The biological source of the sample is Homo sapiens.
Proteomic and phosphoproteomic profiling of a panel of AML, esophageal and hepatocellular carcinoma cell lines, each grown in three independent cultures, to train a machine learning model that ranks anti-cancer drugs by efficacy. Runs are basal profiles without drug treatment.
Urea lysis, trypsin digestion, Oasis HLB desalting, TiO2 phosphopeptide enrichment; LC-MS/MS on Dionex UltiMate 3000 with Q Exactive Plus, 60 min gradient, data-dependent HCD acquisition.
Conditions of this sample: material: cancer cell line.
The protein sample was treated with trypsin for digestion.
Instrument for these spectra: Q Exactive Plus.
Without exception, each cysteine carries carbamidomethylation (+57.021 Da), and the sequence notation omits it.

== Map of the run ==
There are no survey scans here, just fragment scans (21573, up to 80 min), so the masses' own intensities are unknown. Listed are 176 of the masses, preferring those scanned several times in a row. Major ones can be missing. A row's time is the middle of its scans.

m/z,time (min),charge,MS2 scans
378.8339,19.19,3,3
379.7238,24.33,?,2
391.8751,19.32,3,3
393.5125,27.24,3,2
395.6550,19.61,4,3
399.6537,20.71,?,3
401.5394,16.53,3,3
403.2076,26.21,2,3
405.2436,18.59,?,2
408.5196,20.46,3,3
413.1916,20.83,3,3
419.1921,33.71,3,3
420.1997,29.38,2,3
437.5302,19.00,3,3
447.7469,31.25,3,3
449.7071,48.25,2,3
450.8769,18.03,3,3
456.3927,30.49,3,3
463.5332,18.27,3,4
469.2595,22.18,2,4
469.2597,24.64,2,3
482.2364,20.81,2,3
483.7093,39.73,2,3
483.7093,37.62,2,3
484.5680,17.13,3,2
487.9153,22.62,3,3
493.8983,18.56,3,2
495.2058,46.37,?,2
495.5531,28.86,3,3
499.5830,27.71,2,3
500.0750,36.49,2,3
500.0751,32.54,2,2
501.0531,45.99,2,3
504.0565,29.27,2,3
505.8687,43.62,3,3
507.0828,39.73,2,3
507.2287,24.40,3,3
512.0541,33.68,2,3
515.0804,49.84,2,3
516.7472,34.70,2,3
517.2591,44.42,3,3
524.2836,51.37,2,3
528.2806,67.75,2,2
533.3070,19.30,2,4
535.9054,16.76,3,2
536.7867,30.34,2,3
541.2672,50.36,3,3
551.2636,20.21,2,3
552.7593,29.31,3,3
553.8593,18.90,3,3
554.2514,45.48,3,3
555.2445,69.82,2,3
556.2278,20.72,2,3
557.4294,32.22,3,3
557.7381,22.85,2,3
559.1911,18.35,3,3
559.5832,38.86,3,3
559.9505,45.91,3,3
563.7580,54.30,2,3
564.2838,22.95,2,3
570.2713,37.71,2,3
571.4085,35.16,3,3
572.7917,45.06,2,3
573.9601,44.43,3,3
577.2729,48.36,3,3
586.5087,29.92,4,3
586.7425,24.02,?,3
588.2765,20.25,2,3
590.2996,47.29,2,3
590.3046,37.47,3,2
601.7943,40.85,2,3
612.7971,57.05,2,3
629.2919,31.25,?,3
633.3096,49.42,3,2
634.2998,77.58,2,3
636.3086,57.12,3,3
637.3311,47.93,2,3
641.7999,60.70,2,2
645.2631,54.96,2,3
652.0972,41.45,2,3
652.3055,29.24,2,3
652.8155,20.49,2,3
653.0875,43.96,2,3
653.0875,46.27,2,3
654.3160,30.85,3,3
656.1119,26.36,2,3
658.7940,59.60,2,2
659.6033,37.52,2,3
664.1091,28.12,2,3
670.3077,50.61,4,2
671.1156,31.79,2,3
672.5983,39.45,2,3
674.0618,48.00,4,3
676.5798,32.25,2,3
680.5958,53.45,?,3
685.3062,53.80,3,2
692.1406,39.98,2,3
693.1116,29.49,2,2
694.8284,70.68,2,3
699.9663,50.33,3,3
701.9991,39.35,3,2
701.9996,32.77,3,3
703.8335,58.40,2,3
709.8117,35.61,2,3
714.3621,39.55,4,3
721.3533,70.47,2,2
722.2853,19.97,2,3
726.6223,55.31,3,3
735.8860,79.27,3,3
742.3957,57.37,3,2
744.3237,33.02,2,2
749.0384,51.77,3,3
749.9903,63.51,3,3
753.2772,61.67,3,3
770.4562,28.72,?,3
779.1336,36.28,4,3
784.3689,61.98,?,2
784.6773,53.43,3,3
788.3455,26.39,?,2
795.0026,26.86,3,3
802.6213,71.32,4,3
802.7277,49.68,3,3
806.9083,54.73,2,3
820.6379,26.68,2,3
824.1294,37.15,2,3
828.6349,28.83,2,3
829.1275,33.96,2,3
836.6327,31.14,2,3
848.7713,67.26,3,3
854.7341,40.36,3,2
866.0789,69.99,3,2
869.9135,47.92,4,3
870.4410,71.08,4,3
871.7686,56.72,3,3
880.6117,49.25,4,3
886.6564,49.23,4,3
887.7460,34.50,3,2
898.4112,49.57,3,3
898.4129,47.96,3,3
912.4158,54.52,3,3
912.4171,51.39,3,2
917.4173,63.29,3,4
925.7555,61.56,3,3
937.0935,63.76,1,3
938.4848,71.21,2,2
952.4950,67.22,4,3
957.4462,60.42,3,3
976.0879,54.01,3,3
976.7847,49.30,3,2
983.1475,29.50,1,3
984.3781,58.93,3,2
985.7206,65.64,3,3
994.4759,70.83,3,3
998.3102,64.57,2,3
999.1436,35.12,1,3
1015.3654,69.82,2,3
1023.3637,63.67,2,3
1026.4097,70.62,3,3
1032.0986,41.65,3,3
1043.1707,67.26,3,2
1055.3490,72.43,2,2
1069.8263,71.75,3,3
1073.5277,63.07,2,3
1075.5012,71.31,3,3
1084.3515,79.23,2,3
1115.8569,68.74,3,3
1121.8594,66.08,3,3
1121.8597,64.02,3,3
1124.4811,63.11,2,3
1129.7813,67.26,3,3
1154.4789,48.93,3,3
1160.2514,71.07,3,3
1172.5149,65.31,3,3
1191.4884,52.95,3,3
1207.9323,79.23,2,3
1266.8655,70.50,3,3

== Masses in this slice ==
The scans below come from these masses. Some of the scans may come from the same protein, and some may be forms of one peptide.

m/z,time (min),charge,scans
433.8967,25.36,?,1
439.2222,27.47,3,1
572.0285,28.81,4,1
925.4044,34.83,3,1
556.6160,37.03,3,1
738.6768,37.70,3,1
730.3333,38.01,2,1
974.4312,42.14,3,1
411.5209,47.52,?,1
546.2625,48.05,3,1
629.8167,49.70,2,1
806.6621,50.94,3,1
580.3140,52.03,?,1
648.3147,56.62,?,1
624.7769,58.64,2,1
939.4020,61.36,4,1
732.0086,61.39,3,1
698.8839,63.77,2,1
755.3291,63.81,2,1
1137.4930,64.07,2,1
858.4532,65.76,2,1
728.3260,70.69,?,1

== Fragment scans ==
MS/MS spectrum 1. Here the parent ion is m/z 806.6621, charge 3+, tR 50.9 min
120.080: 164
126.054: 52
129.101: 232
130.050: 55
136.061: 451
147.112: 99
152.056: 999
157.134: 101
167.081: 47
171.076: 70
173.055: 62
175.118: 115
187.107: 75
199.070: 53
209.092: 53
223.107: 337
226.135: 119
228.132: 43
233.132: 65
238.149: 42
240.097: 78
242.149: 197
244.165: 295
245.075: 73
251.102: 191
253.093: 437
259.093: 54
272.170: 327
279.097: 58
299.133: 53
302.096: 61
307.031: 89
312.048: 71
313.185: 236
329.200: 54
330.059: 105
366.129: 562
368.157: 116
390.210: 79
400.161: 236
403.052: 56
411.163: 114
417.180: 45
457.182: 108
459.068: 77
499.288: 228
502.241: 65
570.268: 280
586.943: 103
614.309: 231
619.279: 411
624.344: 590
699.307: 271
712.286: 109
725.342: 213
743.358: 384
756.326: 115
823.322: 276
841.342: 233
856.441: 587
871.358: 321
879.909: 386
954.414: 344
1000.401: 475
Putative peptide: DHFGLEGDEESTM[Oxidation]LEDSVS[Phospho]PK (confidence 99%)
Fragment annotation: {"120.080": "imm. F", "129.101": "y1-H2O", "147.112": "y1", "173.055": "internal-GD", "187.107": "internal-SV", "244.165": "y2", "245.075": "internal-DE", "253.093": "b2", "259.093": "internal-EE", "299.133": "y5++", "302.096": "internal-EGD", "313.185": "y3-H3PO4", "400.161": "b3", "411.163": "y3", "457.182": "b4", "499.288": "y5-H3PO4", "502.241": "y9-H3PO4++", "570.268": "b5", "614.309": "y6-H3PO4", "699.307": "b6", "712.286": "y6", "743.358": "y7-H3PO4", "756.326": "b7", "823.322": "y7-H2O", "841.342": "y7", "856.441": "y8-H3PO4", "871.358": "b8", "954.414": "y8", "1000.401": "b9"}

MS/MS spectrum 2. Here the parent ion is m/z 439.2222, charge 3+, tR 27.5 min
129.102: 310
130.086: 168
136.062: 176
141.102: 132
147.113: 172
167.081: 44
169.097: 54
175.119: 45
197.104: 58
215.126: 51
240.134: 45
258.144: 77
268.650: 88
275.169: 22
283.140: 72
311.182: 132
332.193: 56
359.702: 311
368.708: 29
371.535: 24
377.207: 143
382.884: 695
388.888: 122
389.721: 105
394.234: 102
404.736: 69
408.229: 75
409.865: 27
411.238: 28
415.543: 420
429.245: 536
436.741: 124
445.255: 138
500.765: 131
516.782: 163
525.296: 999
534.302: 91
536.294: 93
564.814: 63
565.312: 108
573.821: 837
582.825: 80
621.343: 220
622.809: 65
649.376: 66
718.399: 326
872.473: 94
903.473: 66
Putative peptide: APGRPQLS[Phospho]PGQK (confidence 98%)
Fragment annotation: {"129.102": "y1-H2O", "130.086": "y1-NH3", "141.102": "a2", "147.113": "y1", "169.097": "b2", "215.126": "y4++", "258.144": "y2-NH3", "275.169": "y2", "283.140": "internal-PGQ", "311.182": "internal-PGR", "332.193": "y3", "411.238": "y4-H2O", "415.543": "y11+++", "429.245": "y4", "525.296": "y10-H3PO4++", "536.294": "b11-H3PO4++", "573.821": "y11-H3PO4++", "622.809": "y11++", "649.376": "internal-PGRPQL"}

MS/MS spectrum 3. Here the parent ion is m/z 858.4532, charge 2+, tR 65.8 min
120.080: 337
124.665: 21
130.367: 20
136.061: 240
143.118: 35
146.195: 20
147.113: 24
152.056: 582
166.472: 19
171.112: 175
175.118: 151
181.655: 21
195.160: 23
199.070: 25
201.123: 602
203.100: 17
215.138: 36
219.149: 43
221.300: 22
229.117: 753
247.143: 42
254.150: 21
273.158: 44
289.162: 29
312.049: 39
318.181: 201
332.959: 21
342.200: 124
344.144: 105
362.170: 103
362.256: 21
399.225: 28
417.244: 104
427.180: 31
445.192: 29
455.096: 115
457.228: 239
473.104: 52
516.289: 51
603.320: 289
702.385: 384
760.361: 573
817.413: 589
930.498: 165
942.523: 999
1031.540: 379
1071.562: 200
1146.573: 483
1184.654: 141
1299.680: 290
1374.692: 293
Putative peptide: DLIDLDTIDVSNLNR (confidence 90%)
Fragment annotation: {"175.118": "y1", "201.123": "a2", "215.138": "internal-TI", "229.117": "b2", "289.162": "y2", "342.200": "b3", "344.144": "internal-DLD", "445.192": "internal-DLDT", "457.228": "b4", "516.289": "y4", "603.320": "y5", "702.385": "y6", "817.413": "y7", "930.498": "y8", "1031.540": "y9", "1146.573": "y10", "1374.692": "y12"}

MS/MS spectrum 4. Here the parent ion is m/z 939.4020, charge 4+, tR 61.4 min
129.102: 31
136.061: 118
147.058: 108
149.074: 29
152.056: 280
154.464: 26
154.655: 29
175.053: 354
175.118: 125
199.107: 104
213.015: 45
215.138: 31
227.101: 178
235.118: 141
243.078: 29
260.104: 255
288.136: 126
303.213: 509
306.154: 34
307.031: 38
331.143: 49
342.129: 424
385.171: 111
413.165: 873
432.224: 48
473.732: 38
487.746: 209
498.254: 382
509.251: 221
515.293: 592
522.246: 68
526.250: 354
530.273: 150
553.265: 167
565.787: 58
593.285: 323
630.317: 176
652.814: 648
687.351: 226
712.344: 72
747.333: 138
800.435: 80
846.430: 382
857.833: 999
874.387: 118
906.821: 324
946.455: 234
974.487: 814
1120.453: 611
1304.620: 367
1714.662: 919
Putative peptide: unassigned

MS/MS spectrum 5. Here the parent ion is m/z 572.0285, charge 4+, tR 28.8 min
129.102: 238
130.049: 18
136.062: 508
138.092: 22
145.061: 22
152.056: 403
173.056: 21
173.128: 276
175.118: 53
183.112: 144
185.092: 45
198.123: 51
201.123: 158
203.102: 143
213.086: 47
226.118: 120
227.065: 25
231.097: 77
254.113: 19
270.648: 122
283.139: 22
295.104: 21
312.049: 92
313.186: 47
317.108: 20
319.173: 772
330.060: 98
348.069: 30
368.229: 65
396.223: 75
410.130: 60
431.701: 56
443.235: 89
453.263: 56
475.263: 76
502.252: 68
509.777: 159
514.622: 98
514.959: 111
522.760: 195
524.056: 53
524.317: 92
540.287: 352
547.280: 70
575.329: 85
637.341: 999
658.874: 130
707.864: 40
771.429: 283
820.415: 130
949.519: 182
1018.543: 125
Putative peptide: VTEN[Deamidated]GGSPQGIKS[Phospho]PSKPPGPNR (confidence 90%)
Fragment annotation: {"145.061": "internal-GS", "173.056": "internal-N[Deamidated]G", "173.128": "a2", "175.118": "y1", "183.112": "b2-H2O", "185.092": "internal-SP", "198.123": "internal-PQ-CO", "201.123": "b2", "203.102": "internal-TE-CO", "213.086": "internal-TE-H2O", "226.118": "internal-PQ", "231.097": "internal-TE", "270.648": "y5++", "283.139": "internal-PQG", "313.186": "internal-PSK", "317.108": "internal-N[Deamidated]GGS", "319.173": "y6++", "396.223": "internal-PQGI", "443.235": "y4", "475.263": "y9++", "509.777": "y10-H3PO4++", "524.317": "internal-PQGIK", "540.287": "y5", "547.280": "y15+++", "637.341": "y6", "658.874": "y13-H3PO4++", "707.864": "y13++", "771.429": "y15-H3PO4++", "820.415": "y15++", "949.519": "y9", "1018.543": "y10-H3PO4"}

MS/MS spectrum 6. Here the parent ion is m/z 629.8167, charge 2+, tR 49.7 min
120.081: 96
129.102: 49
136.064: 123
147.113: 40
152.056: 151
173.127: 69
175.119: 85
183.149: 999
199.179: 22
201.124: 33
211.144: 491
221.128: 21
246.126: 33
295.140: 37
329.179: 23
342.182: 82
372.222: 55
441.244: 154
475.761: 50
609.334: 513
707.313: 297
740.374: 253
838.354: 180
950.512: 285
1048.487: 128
Putative peptide: PIPIMPAS[Phospho]PQK (confidence 99%)
Fragment annotation: {"129.102": "y1-H2O", "147.113": "y1", "183.149": "a2", "211.144": "b2", "342.182": "internal-PIM", "372.222": "y3", "441.244": "y4-H3PO4", "475.761": "y9-H3PO4++", "609.334": "y6-H3PO4", "707.313": "y6", "740.374": "y7-H3PO4", "838.354": "y7", "950.512": "y9-H3PO4", "1048.487": "y9"}

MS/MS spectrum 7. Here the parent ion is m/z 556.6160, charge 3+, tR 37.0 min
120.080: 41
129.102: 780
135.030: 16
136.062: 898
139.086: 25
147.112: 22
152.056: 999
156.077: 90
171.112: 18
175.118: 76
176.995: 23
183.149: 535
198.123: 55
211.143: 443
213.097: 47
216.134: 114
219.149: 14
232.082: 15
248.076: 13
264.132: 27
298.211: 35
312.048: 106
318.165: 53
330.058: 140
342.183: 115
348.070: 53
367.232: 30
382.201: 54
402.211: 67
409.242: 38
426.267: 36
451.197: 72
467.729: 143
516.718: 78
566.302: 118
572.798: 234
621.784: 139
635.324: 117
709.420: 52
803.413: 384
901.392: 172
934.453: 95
Putative peptide: SKPIPIMPAS[Phospho]PQKGH (confidence 98%)
Fragment annotation: {"156.077": "y1", "198.123": "b2-H2O", "213.097": "y2", "216.134": "b2", "318.165": "y6-H3PO4++", "342.183": "internal-PIM", "402.211": "y8-H3PO4++", "409.242": "b4-NH3", "426.267": "b4", "451.197": "y8++", "467.729": "y9-H3PO4++", "516.718": "y9++", "566.302": "y5", "572.798": "y11-H3PO4++", "621.784": "y11++", "635.324": "y6-H3PO4", "803.413": "y8-H3PO4", "901.392": "y8", "934.453": "y9-H3PO4"}

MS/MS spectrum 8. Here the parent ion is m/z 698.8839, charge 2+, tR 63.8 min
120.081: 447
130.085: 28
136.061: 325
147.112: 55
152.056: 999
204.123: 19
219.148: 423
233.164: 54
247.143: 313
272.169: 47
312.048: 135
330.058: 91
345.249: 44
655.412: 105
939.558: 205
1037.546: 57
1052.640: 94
Putative peptide: VFIGNLNT[Phospho]LVVK (confidence 90%)
Fragment annotation: {"120.081": "imm. F", "130.085": "y1-NH3", "147.112": "y1", "219.148": "a2", "247.143": "b2", "345.249": "y3", "655.412": "y6-H3PO4", "939.558": "y9-H3PO4", "1037.546": "y9", "1052.640": "y10-H3PO4"}

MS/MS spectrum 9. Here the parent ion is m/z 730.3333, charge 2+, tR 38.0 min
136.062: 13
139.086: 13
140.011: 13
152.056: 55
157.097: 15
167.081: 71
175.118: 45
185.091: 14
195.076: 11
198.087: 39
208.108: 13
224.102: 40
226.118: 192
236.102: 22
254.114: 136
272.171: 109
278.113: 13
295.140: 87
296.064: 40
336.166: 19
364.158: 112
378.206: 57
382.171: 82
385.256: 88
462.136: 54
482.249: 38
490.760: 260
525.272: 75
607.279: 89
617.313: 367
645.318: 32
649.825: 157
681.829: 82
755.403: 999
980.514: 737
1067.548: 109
Putative peptide: AGS[Phospho]PSPQPSGELPR (confidence 98%)
Fragment annotation: {"157.097": "internal-PS-CO", "167.081": "internal-PS-H2O", "175.118": "y1", "185.091": "internal-PS", "198.087": "b3-H3PO4", "226.118": "internal-PQ", "272.171": "y2", "295.140": "b4-H3PO4", "296.064": "b3", "378.206": "y7++", "382.171": "b5-H3PO4", "385.256": "y3", "462.136": "b5-H2O", "482.249": "y9-NH3++", "490.760": "y9++", "525.272": "y10-H2O++", "607.279": "b7-H3PO4", "617.313": "y12-H3PO4++", "755.403": "y7", "980.514": "y9", "1067.548": "y10"}

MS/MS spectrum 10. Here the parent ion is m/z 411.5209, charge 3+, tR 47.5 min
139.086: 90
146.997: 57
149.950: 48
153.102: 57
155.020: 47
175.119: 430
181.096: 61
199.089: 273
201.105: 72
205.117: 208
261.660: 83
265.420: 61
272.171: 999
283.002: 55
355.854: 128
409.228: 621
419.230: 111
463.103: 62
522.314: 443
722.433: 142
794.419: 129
Putative peptide: S[Phospho]PMDSLLHPR (confidence 99%)
Fragment annotation: {"175.119": "y1", "205.117": "y3++", "261.660": "y4++", "272.171": "y2", "355.854": "y9+++", "409.228": "y3", "419.230": "y7++", "522.314": "y4", "722.433": "y6"}

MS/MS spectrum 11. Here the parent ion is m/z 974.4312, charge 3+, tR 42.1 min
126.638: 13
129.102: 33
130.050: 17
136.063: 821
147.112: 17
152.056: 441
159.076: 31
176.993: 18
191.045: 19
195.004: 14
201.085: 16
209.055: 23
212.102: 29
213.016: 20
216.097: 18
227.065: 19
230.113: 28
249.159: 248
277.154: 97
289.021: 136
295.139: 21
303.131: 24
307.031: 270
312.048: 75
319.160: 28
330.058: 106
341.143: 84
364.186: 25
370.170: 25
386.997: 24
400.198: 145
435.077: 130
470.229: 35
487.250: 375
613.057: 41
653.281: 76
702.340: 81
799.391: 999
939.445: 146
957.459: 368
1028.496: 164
Putative peptide: YISNTFS[Phospho]PSKAEGDSAGTAGTPGGTPAGDK (confidence 50%); else YISNTFSPSKAEGDS[Phospho]AGTAGTPGGTPAGDK (confidence 20%); else YISNTFSPS[Phospho]KAEGDSAGTAGTPGGTPAGDK (confidence 10%); else YISNT[Phospho]FSPSKAEGDSAGTAGTPGGTPAGDK (confidence 5%)
The fragments leave the site open.
Fragment annotation for the leading candidate: {"129.102": "y1-H2O", "147.112": "y1", "159.076": "internal-SA", "201.085": "internal-AE", "212.102": "internal-PGG", "216.097": "internal-NT", "230.113": "internal-AGT", "249.159": "a2", "277.154": "b2", "303.131": "internal-SNT", "319.160": "y3", "341.143": "internal-PAGD", "364.186": "b3", "400.198": "y9++", "487.250": "y5", "702.340": "y8", "799.391": "y9", "939.445": "y11-H2O", "957.459": "y11", "1028.496": "y12"}

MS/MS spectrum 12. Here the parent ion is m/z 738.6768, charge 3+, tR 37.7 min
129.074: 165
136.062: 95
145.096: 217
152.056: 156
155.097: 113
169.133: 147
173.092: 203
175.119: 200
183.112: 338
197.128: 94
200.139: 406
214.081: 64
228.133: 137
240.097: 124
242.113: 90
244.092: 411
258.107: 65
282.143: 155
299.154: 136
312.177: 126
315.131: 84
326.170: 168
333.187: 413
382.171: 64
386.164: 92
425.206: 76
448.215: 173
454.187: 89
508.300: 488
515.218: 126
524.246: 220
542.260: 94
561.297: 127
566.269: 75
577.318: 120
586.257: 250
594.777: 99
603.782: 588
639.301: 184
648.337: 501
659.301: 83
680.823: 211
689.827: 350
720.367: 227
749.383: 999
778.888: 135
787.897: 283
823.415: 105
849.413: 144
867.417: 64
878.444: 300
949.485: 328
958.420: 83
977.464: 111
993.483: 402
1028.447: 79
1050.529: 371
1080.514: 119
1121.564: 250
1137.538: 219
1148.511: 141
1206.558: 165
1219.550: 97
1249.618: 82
Putative peptide: QVAGDAPVEQATAETAS[Phospho]PVHR (confidence 98%)
Fragment annotation: {"145.096": "internal-AT-CO", "169.133": "internal-PV-CO", "173.092": "internal-AT", "175.119": "y1", "197.128": "internal-PV", "200.139": "a2", "228.133": "b2", "240.097": "internal-EQ-H2O", "244.092": "internal-AGD", "258.107": "internal-EQ", "282.143": "b3-NH3", "312.177": "y2", "315.131": "internal-AGDA", "326.170": "internal-PVE", "454.187": "b5-NH3", "508.300": "y4", "524.246": "b6-H2O", "542.260": "b6", "561.297": "y11-H3PO4++", "577.318": "y5-H3PO4", "639.301": "b7", "689.827": "y13-H3PO4++", "720.367": "b8-H2O", "787.897": "y15-H3PO4++", "823.415": "y16-H3PO4++", "849.413": "b9-H2O", "867.417": "b9", "878.444": "y8-H3PO4", "949.485": "y9-H3PO4", "958.420": "y18++", "977.464": "b10-H2O", "1050.529": "y10-H3PO4", "1121.564": "y11-H3PO4", "1148.511": "y10", "1219.550": "y11", "1249.618": "y12-H3PO4"}

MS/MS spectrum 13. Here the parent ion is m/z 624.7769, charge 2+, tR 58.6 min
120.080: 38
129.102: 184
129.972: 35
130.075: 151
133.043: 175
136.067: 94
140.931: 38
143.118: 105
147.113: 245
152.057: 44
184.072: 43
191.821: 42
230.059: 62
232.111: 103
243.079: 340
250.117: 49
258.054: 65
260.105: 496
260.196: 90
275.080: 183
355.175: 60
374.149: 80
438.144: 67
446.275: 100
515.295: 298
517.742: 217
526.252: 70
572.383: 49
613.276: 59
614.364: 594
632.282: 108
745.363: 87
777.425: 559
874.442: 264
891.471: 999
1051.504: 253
Putative peptide: VCNYVS[Phospho]WIK (confidence 99%)
Fragment annotation: {"129.102": "y1-H2O", "133.043": "imm. C(cam)", "147.113": "y1", "232.111": "a2", "260.105": "b2", "260.196": "y2", "275.080": "internal-CN", "374.149": "b3", "438.144": "internal-CNY", "446.275": "y3", "515.295": "y4-H3PO4", "526.252": "y8-H3PO4++", "613.276": "y4", "614.364": "y5-H3PO4", "777.425": "y6-H3PO4", "891.471": "y7-H3PO4", "1051.504": "y8-H3PO4"}

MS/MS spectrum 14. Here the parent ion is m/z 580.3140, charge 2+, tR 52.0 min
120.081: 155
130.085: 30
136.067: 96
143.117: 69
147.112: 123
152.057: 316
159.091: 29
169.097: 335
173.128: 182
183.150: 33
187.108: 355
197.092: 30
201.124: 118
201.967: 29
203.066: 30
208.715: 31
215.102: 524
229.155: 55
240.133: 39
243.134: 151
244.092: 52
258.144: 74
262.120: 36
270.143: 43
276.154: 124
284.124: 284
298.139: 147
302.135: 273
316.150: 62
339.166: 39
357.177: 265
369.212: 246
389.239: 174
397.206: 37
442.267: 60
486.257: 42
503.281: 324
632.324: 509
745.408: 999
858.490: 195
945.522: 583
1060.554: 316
Putative peptide: VDSLLENLEK (confidence 99%)
Fragment annotation: {"130.085": "y1-NH3", "147.112": "y1", "173.128": "internal-SL-CO", "187.108": "a2", "197.092": "b2-H2O", "201.124": "internal-SL", "203.066": "internal-DS", "215.102": "b2", "243.134": "internal-LE", "244.092": "internal-EN", "258.144": "y2-H2O", "276.154": "y2", "284.124": "b3-H2O", "298.139": "internal-DSL-H2O", "302.135": "b3", "316.150": "internal-DSL", "339.166": "internal-LEN-H2O", "357.177": "internal-LEN", "389.239": "y3", "397.206": "b4-H2O", "486.257": "y4-NH3", "503.281": "y4", "632.324": "y5", "745.408": "y6", "858.490": "y7", "945.522": "y8", "1060.554": "y9"}

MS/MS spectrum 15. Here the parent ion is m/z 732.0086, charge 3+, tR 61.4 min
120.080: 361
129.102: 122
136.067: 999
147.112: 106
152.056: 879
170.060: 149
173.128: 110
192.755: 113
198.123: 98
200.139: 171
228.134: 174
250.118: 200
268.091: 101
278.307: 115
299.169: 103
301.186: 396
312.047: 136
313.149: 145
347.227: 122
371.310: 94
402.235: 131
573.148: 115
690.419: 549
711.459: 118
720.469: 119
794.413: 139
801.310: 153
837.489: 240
Putative peptide: NY[Phospho]DSKIPENSEFPFVSLK (confidence 65%); else NYDS[Phospho]KIPENSEFPFVSLK (confidence 20%)
The fragments leave the site open.
Fragment annotation for the leading candidate: {"120.080": "imm. F", "129.102": "y1-H2O", "147.112": "y1", "347.227": "y3", "690.419": "y6", "801.310": "b6", "837.489": "y7"}

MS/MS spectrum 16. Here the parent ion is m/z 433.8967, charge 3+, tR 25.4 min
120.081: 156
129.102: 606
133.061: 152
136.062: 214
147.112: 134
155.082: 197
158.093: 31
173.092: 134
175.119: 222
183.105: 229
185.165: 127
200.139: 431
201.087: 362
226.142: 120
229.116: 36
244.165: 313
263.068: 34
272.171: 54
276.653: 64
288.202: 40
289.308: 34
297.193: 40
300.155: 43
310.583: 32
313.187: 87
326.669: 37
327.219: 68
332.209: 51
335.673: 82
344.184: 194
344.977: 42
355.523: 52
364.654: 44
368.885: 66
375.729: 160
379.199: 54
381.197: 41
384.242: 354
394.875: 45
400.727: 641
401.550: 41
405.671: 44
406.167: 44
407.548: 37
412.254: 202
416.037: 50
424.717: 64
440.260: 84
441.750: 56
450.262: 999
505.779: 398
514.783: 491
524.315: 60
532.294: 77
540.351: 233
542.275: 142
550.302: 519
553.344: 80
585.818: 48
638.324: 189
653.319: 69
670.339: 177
Putative peptide: EAAEVLQNNRR (confidence 99%)
Fragment annotation: {"158.093": "y1-NH3", "173.092": "a2", "175.119": "y1", "201.087": "b2", "300.155": "internal-AEV", "335.673": "y5-NH3++", "344.184": "y5++", "400.727": "y6++", "441.750": "y7-NH3++", "450.262": "y7++", "505.779": "y8-H2O++", "514.783": "y8++", "542.275": "y4-NH3", "550.302": "y9++", "585.818": "y10++", "670.339": "y5-NH3"}

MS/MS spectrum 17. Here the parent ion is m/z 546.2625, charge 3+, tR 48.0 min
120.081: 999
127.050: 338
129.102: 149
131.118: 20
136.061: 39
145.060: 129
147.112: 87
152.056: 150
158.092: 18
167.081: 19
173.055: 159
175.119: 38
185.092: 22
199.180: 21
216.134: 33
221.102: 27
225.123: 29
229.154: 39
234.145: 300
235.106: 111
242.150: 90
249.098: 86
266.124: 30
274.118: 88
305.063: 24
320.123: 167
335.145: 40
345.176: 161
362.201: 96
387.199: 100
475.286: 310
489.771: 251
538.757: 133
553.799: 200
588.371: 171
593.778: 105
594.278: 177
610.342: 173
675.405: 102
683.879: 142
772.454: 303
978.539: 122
Putative peptide: GDFLQHS[Phospho]PSILQSK (confidence 99%)
Fragment annotation: {"120.081": "imm. F", "129.102": "y1-H2O", "145.060": "a2", "147.112": "y1", "167.081": "internal-PS-H2O", "173.055": "b2", "185.092": "internal-PS", "216.134": "y2-H2O", "234.145": "y2", "242.150": "internal-LQ", "266.124": "internal-QH", "305.063": "internal-HS[Phospho]", "320.123": "b3", "345.176": "y3-NH3", "362.201": "y3", "475.286": "y4", "489.771": "y9-H3PO4++", "538.757": "y9++", "553.799": "y10-H3PO4++", "588.371": "y5", "593.778": "y10-H2O++", "594.278": "y10-NH3++", "610.342": "y11-H3PO4++", "675.405": "y6", "683.879": "y12-H3PO4++", "772.454": "y7", "978.539": "y9-H3PO4"}

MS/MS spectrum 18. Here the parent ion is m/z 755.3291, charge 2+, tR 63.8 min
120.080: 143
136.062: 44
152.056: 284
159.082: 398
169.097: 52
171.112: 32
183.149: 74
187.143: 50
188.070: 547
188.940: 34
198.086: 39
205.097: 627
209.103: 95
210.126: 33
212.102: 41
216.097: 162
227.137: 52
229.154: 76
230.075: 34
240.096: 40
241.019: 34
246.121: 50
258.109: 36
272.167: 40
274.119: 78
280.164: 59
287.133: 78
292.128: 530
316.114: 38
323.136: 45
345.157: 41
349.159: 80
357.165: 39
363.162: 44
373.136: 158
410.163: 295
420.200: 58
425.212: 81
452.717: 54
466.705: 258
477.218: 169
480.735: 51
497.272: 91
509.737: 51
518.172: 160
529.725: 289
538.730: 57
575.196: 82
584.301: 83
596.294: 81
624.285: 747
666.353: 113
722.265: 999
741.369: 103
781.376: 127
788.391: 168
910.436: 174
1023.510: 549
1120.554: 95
Putative peptide: HAS[Phospho]AAGFPLSGAASW (confidence 99%)
Fragment annotation: {"120.080": "imm. F", "198.086": "internal-SGA-H2O", "205.097": "y1", "209.103": "b2", "216.097": "internal-SGA", "274.119": "y2-H2O", "287.133": "internal-SGAA", "292.128": "y2", "345.157": "y3-H2O", "349.159": "b4-H3PO4", "363.162": "y3", "410.163": "b8++", "420.200": "b5-H3PO4", "466.705": "b9++", "477.218": "b6-H3PO4", "497.272": "internal-PLSGAA", "518.172": "b5", "529.725": "b11-H2O++", "538.730": "b11++", "575.196": "b6", "624.285": "b7-H3PO4", "722.265": "b7", "788.391": "y8", "1120.554": "b13-H3PO4"}

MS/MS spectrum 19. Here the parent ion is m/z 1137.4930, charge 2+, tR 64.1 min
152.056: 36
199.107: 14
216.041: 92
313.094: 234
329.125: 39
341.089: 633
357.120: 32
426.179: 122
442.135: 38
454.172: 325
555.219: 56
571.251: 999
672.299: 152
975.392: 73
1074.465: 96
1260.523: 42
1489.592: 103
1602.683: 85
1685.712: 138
Putative peptide: TPAECLLY[Phospho]PLPPS[Phospho]ADDNLK (confidence 60%)
Fragment annotation: {"199.107": "b2", "216.041": "imm. Y(ph)", "672.299": "b6", "1489.592": "y12", "1602.683": "y13"}

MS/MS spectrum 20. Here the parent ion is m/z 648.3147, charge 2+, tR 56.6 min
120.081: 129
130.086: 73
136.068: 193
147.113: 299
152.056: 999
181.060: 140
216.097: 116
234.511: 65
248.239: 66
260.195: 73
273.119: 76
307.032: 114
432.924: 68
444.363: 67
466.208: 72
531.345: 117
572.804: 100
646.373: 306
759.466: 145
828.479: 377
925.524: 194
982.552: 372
Putative peptide: SQGPS[Phospho]LDLSALK (confidence 99%)
Fragment annotation: {"130.086": "y1-NH3", "147.113": "y1", "216.097": "b2", "260.195": "y2", "273.119": "b3", "531.345": "y5", "646.373": "y6", "759.466": "y7", "828.479": "y8-H3PO4", "925.524": "y9-H3PO4", "982.552": "y10-H3PO4"}

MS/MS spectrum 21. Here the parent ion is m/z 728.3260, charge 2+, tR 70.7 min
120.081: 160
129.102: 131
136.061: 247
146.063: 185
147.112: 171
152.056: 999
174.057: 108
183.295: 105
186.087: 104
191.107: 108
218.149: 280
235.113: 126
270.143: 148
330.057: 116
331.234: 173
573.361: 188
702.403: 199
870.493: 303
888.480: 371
Putative peptide: [Acetyl]-MEGQS[Phospho]VEELLAK (confidence 99%)
Fragment annotation: {"129.102": "y1-H2O", "146.063": "a1", "147.112": "y1", "174.057": "b1", "218.149": "y2", "331.234": "y3", "573.361": "y5", "702.403": "y6", "870.493": "y8-H3PO4"}

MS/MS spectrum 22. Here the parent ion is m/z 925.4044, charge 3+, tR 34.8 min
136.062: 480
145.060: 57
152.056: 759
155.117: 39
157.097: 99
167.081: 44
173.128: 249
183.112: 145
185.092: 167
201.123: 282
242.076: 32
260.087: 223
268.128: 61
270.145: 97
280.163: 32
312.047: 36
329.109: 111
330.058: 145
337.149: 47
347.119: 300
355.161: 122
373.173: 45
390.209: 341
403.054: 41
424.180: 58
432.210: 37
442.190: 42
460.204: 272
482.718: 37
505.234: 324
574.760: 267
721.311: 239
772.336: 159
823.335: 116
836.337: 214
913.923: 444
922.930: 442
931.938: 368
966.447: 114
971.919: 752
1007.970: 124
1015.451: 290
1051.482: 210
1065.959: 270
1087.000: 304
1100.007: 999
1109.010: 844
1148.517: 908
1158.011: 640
Putative peptide: LSSGDPSTSPSLSQTT[Phospho]PSKDTDDQSR (confidence 55%); else LSSGDPSTSPSLS[Phospho]QTTPSKDTDDQSR (confidence 25%); else LSSGDPSTSPSLSQT[Phospho]TPSKDTDDQSR (confidence 15%)
The fragments leave the site open.
Fragment annotation for the leading candidate: {"145.060": "internal-SG", "157.097": "internal-PS-CO", "167.081": "internal-PS-H2O", "173.128": "a2", "183.112": "b2-H2O", "185.092": "internal-PS", "201.123": "b2", "242.076": "internal-SGD-H2O", "260.087": "internal-SGD", "270.145": "b3-H2O", "347.119": "internal-SSGD", "373.173": "internal-PSTS", "390.209": "y3", "432.210": "a5", "442.190": "b5-H2O", "460.204": "b5", "482.718": "y8++", "505.234": "y4", "574.760": "y10++", "721.311": "y6", "823.335": "y14++", "836.337": "y7", "922.930": "y17-H3PO4++", "966.447": "y18-H3PO4++", "971.919": "y17++", "1015.451": "y18++", "1065.959": "y19++", "1109.010": "y21-H3PO4++", "1148.517": "y10", "1158.011": "y21++"}

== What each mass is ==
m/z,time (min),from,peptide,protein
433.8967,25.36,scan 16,EAAEVLQNNRR,UBE2M
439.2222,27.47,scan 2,APGRPQLS[Phospho]PGQK,NCF2
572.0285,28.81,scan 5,VTEN[Deamidated]GGSPQGIKS[Phospho]PSKPPGPNR,RREB1
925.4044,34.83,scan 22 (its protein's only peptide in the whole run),LSSGDPSTSPSLSQTT[Phospho]PSKDTDDQSR (site uncertain),EYA3 (rests on one peptide)
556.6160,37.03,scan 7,SKPIPIMPAS[Phospho]PQKGH,DNM1L
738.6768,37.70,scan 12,QVAGDAPVEQATAETAS[Phospho]PVHR,RREB1
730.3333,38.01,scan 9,AGS[Phospho]PSPQPSGELPR,ARHGAP45
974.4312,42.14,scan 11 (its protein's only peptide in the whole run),YISNTFS[Phospho]PSKAEGDSAGTAGTPGGTPAGDK (site uncertain),SMARCD2 (rests on one peptide)
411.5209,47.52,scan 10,S[Phospho]PMDSLLHPR,DENND4B
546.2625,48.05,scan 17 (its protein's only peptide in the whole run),GDFLQHS[Phospho]PSILQSK,KIF20B (rests on one peptide)
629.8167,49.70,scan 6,PIPIMPAS[Phospho]PQK,DNM1L
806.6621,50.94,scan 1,DHFGLEGDEESTM[Oxidation]LEDSVS[Phospho]PK,TLN1
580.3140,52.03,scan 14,VDSLLENLEK,HNRNPC (or a close relative)
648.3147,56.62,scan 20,SQGPS[Phospho]LDLSALK,FMNL1
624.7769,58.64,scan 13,VCNYVS[Phospho]WIK,"PRSS1 of Bos taurus, a contaminant"
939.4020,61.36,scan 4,unlabelled,-
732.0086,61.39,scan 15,NY[Phospho]DSKIPENSEFPFVSLK (site uncertain),RSBN1L
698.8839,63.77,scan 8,VFIGNLNT[Phospho]LVVK,HNRNPC (or a close relative)
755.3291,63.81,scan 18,HAS[Phospho]AAGFPLSGAASW,ARHGAP45
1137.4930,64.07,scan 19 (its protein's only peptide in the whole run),TPAECLLY[Phospho]PLPPS[Phospho]ADDNLK (uncertain),"NPIPA1 (or a close relative), if the peptide is right (rests on one peptide)"
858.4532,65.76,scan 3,DLIDLDTIDVSNLNR,UBA2
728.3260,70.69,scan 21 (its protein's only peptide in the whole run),[Acetyl]-MEGQS[Phospho]VEELLAK,RRS1 (rests on one peptide)

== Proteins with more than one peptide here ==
- Scans 5 and 12: 2 peptides of Ras-responsive element-binding protein 1 (RREB1, Q92766). These scans cover residues 30-51 and 1304-1324 of its 1687 residues.
- Scans 6 and 7: 2 peptides of Dynamin-1-like protein (DNM1L, O00429). These scans cover residues 607-621 of its 736 residues.
- Scans 8 and 14: 2 peptides of Heterogeneous nuclear ribonucleoproteins C1/C2 (HNRNPC, P07910). These scans cover residues 18-29 and 207-216 of its 306 residues. Each could also come from a close relative.
- Scans 9 and 18: 2 peptides of Rho GTPase-activating protein 45 (ARHGAP45, Q92619). These scans cover residues 21-34 and 71-85 of its 1136 residues.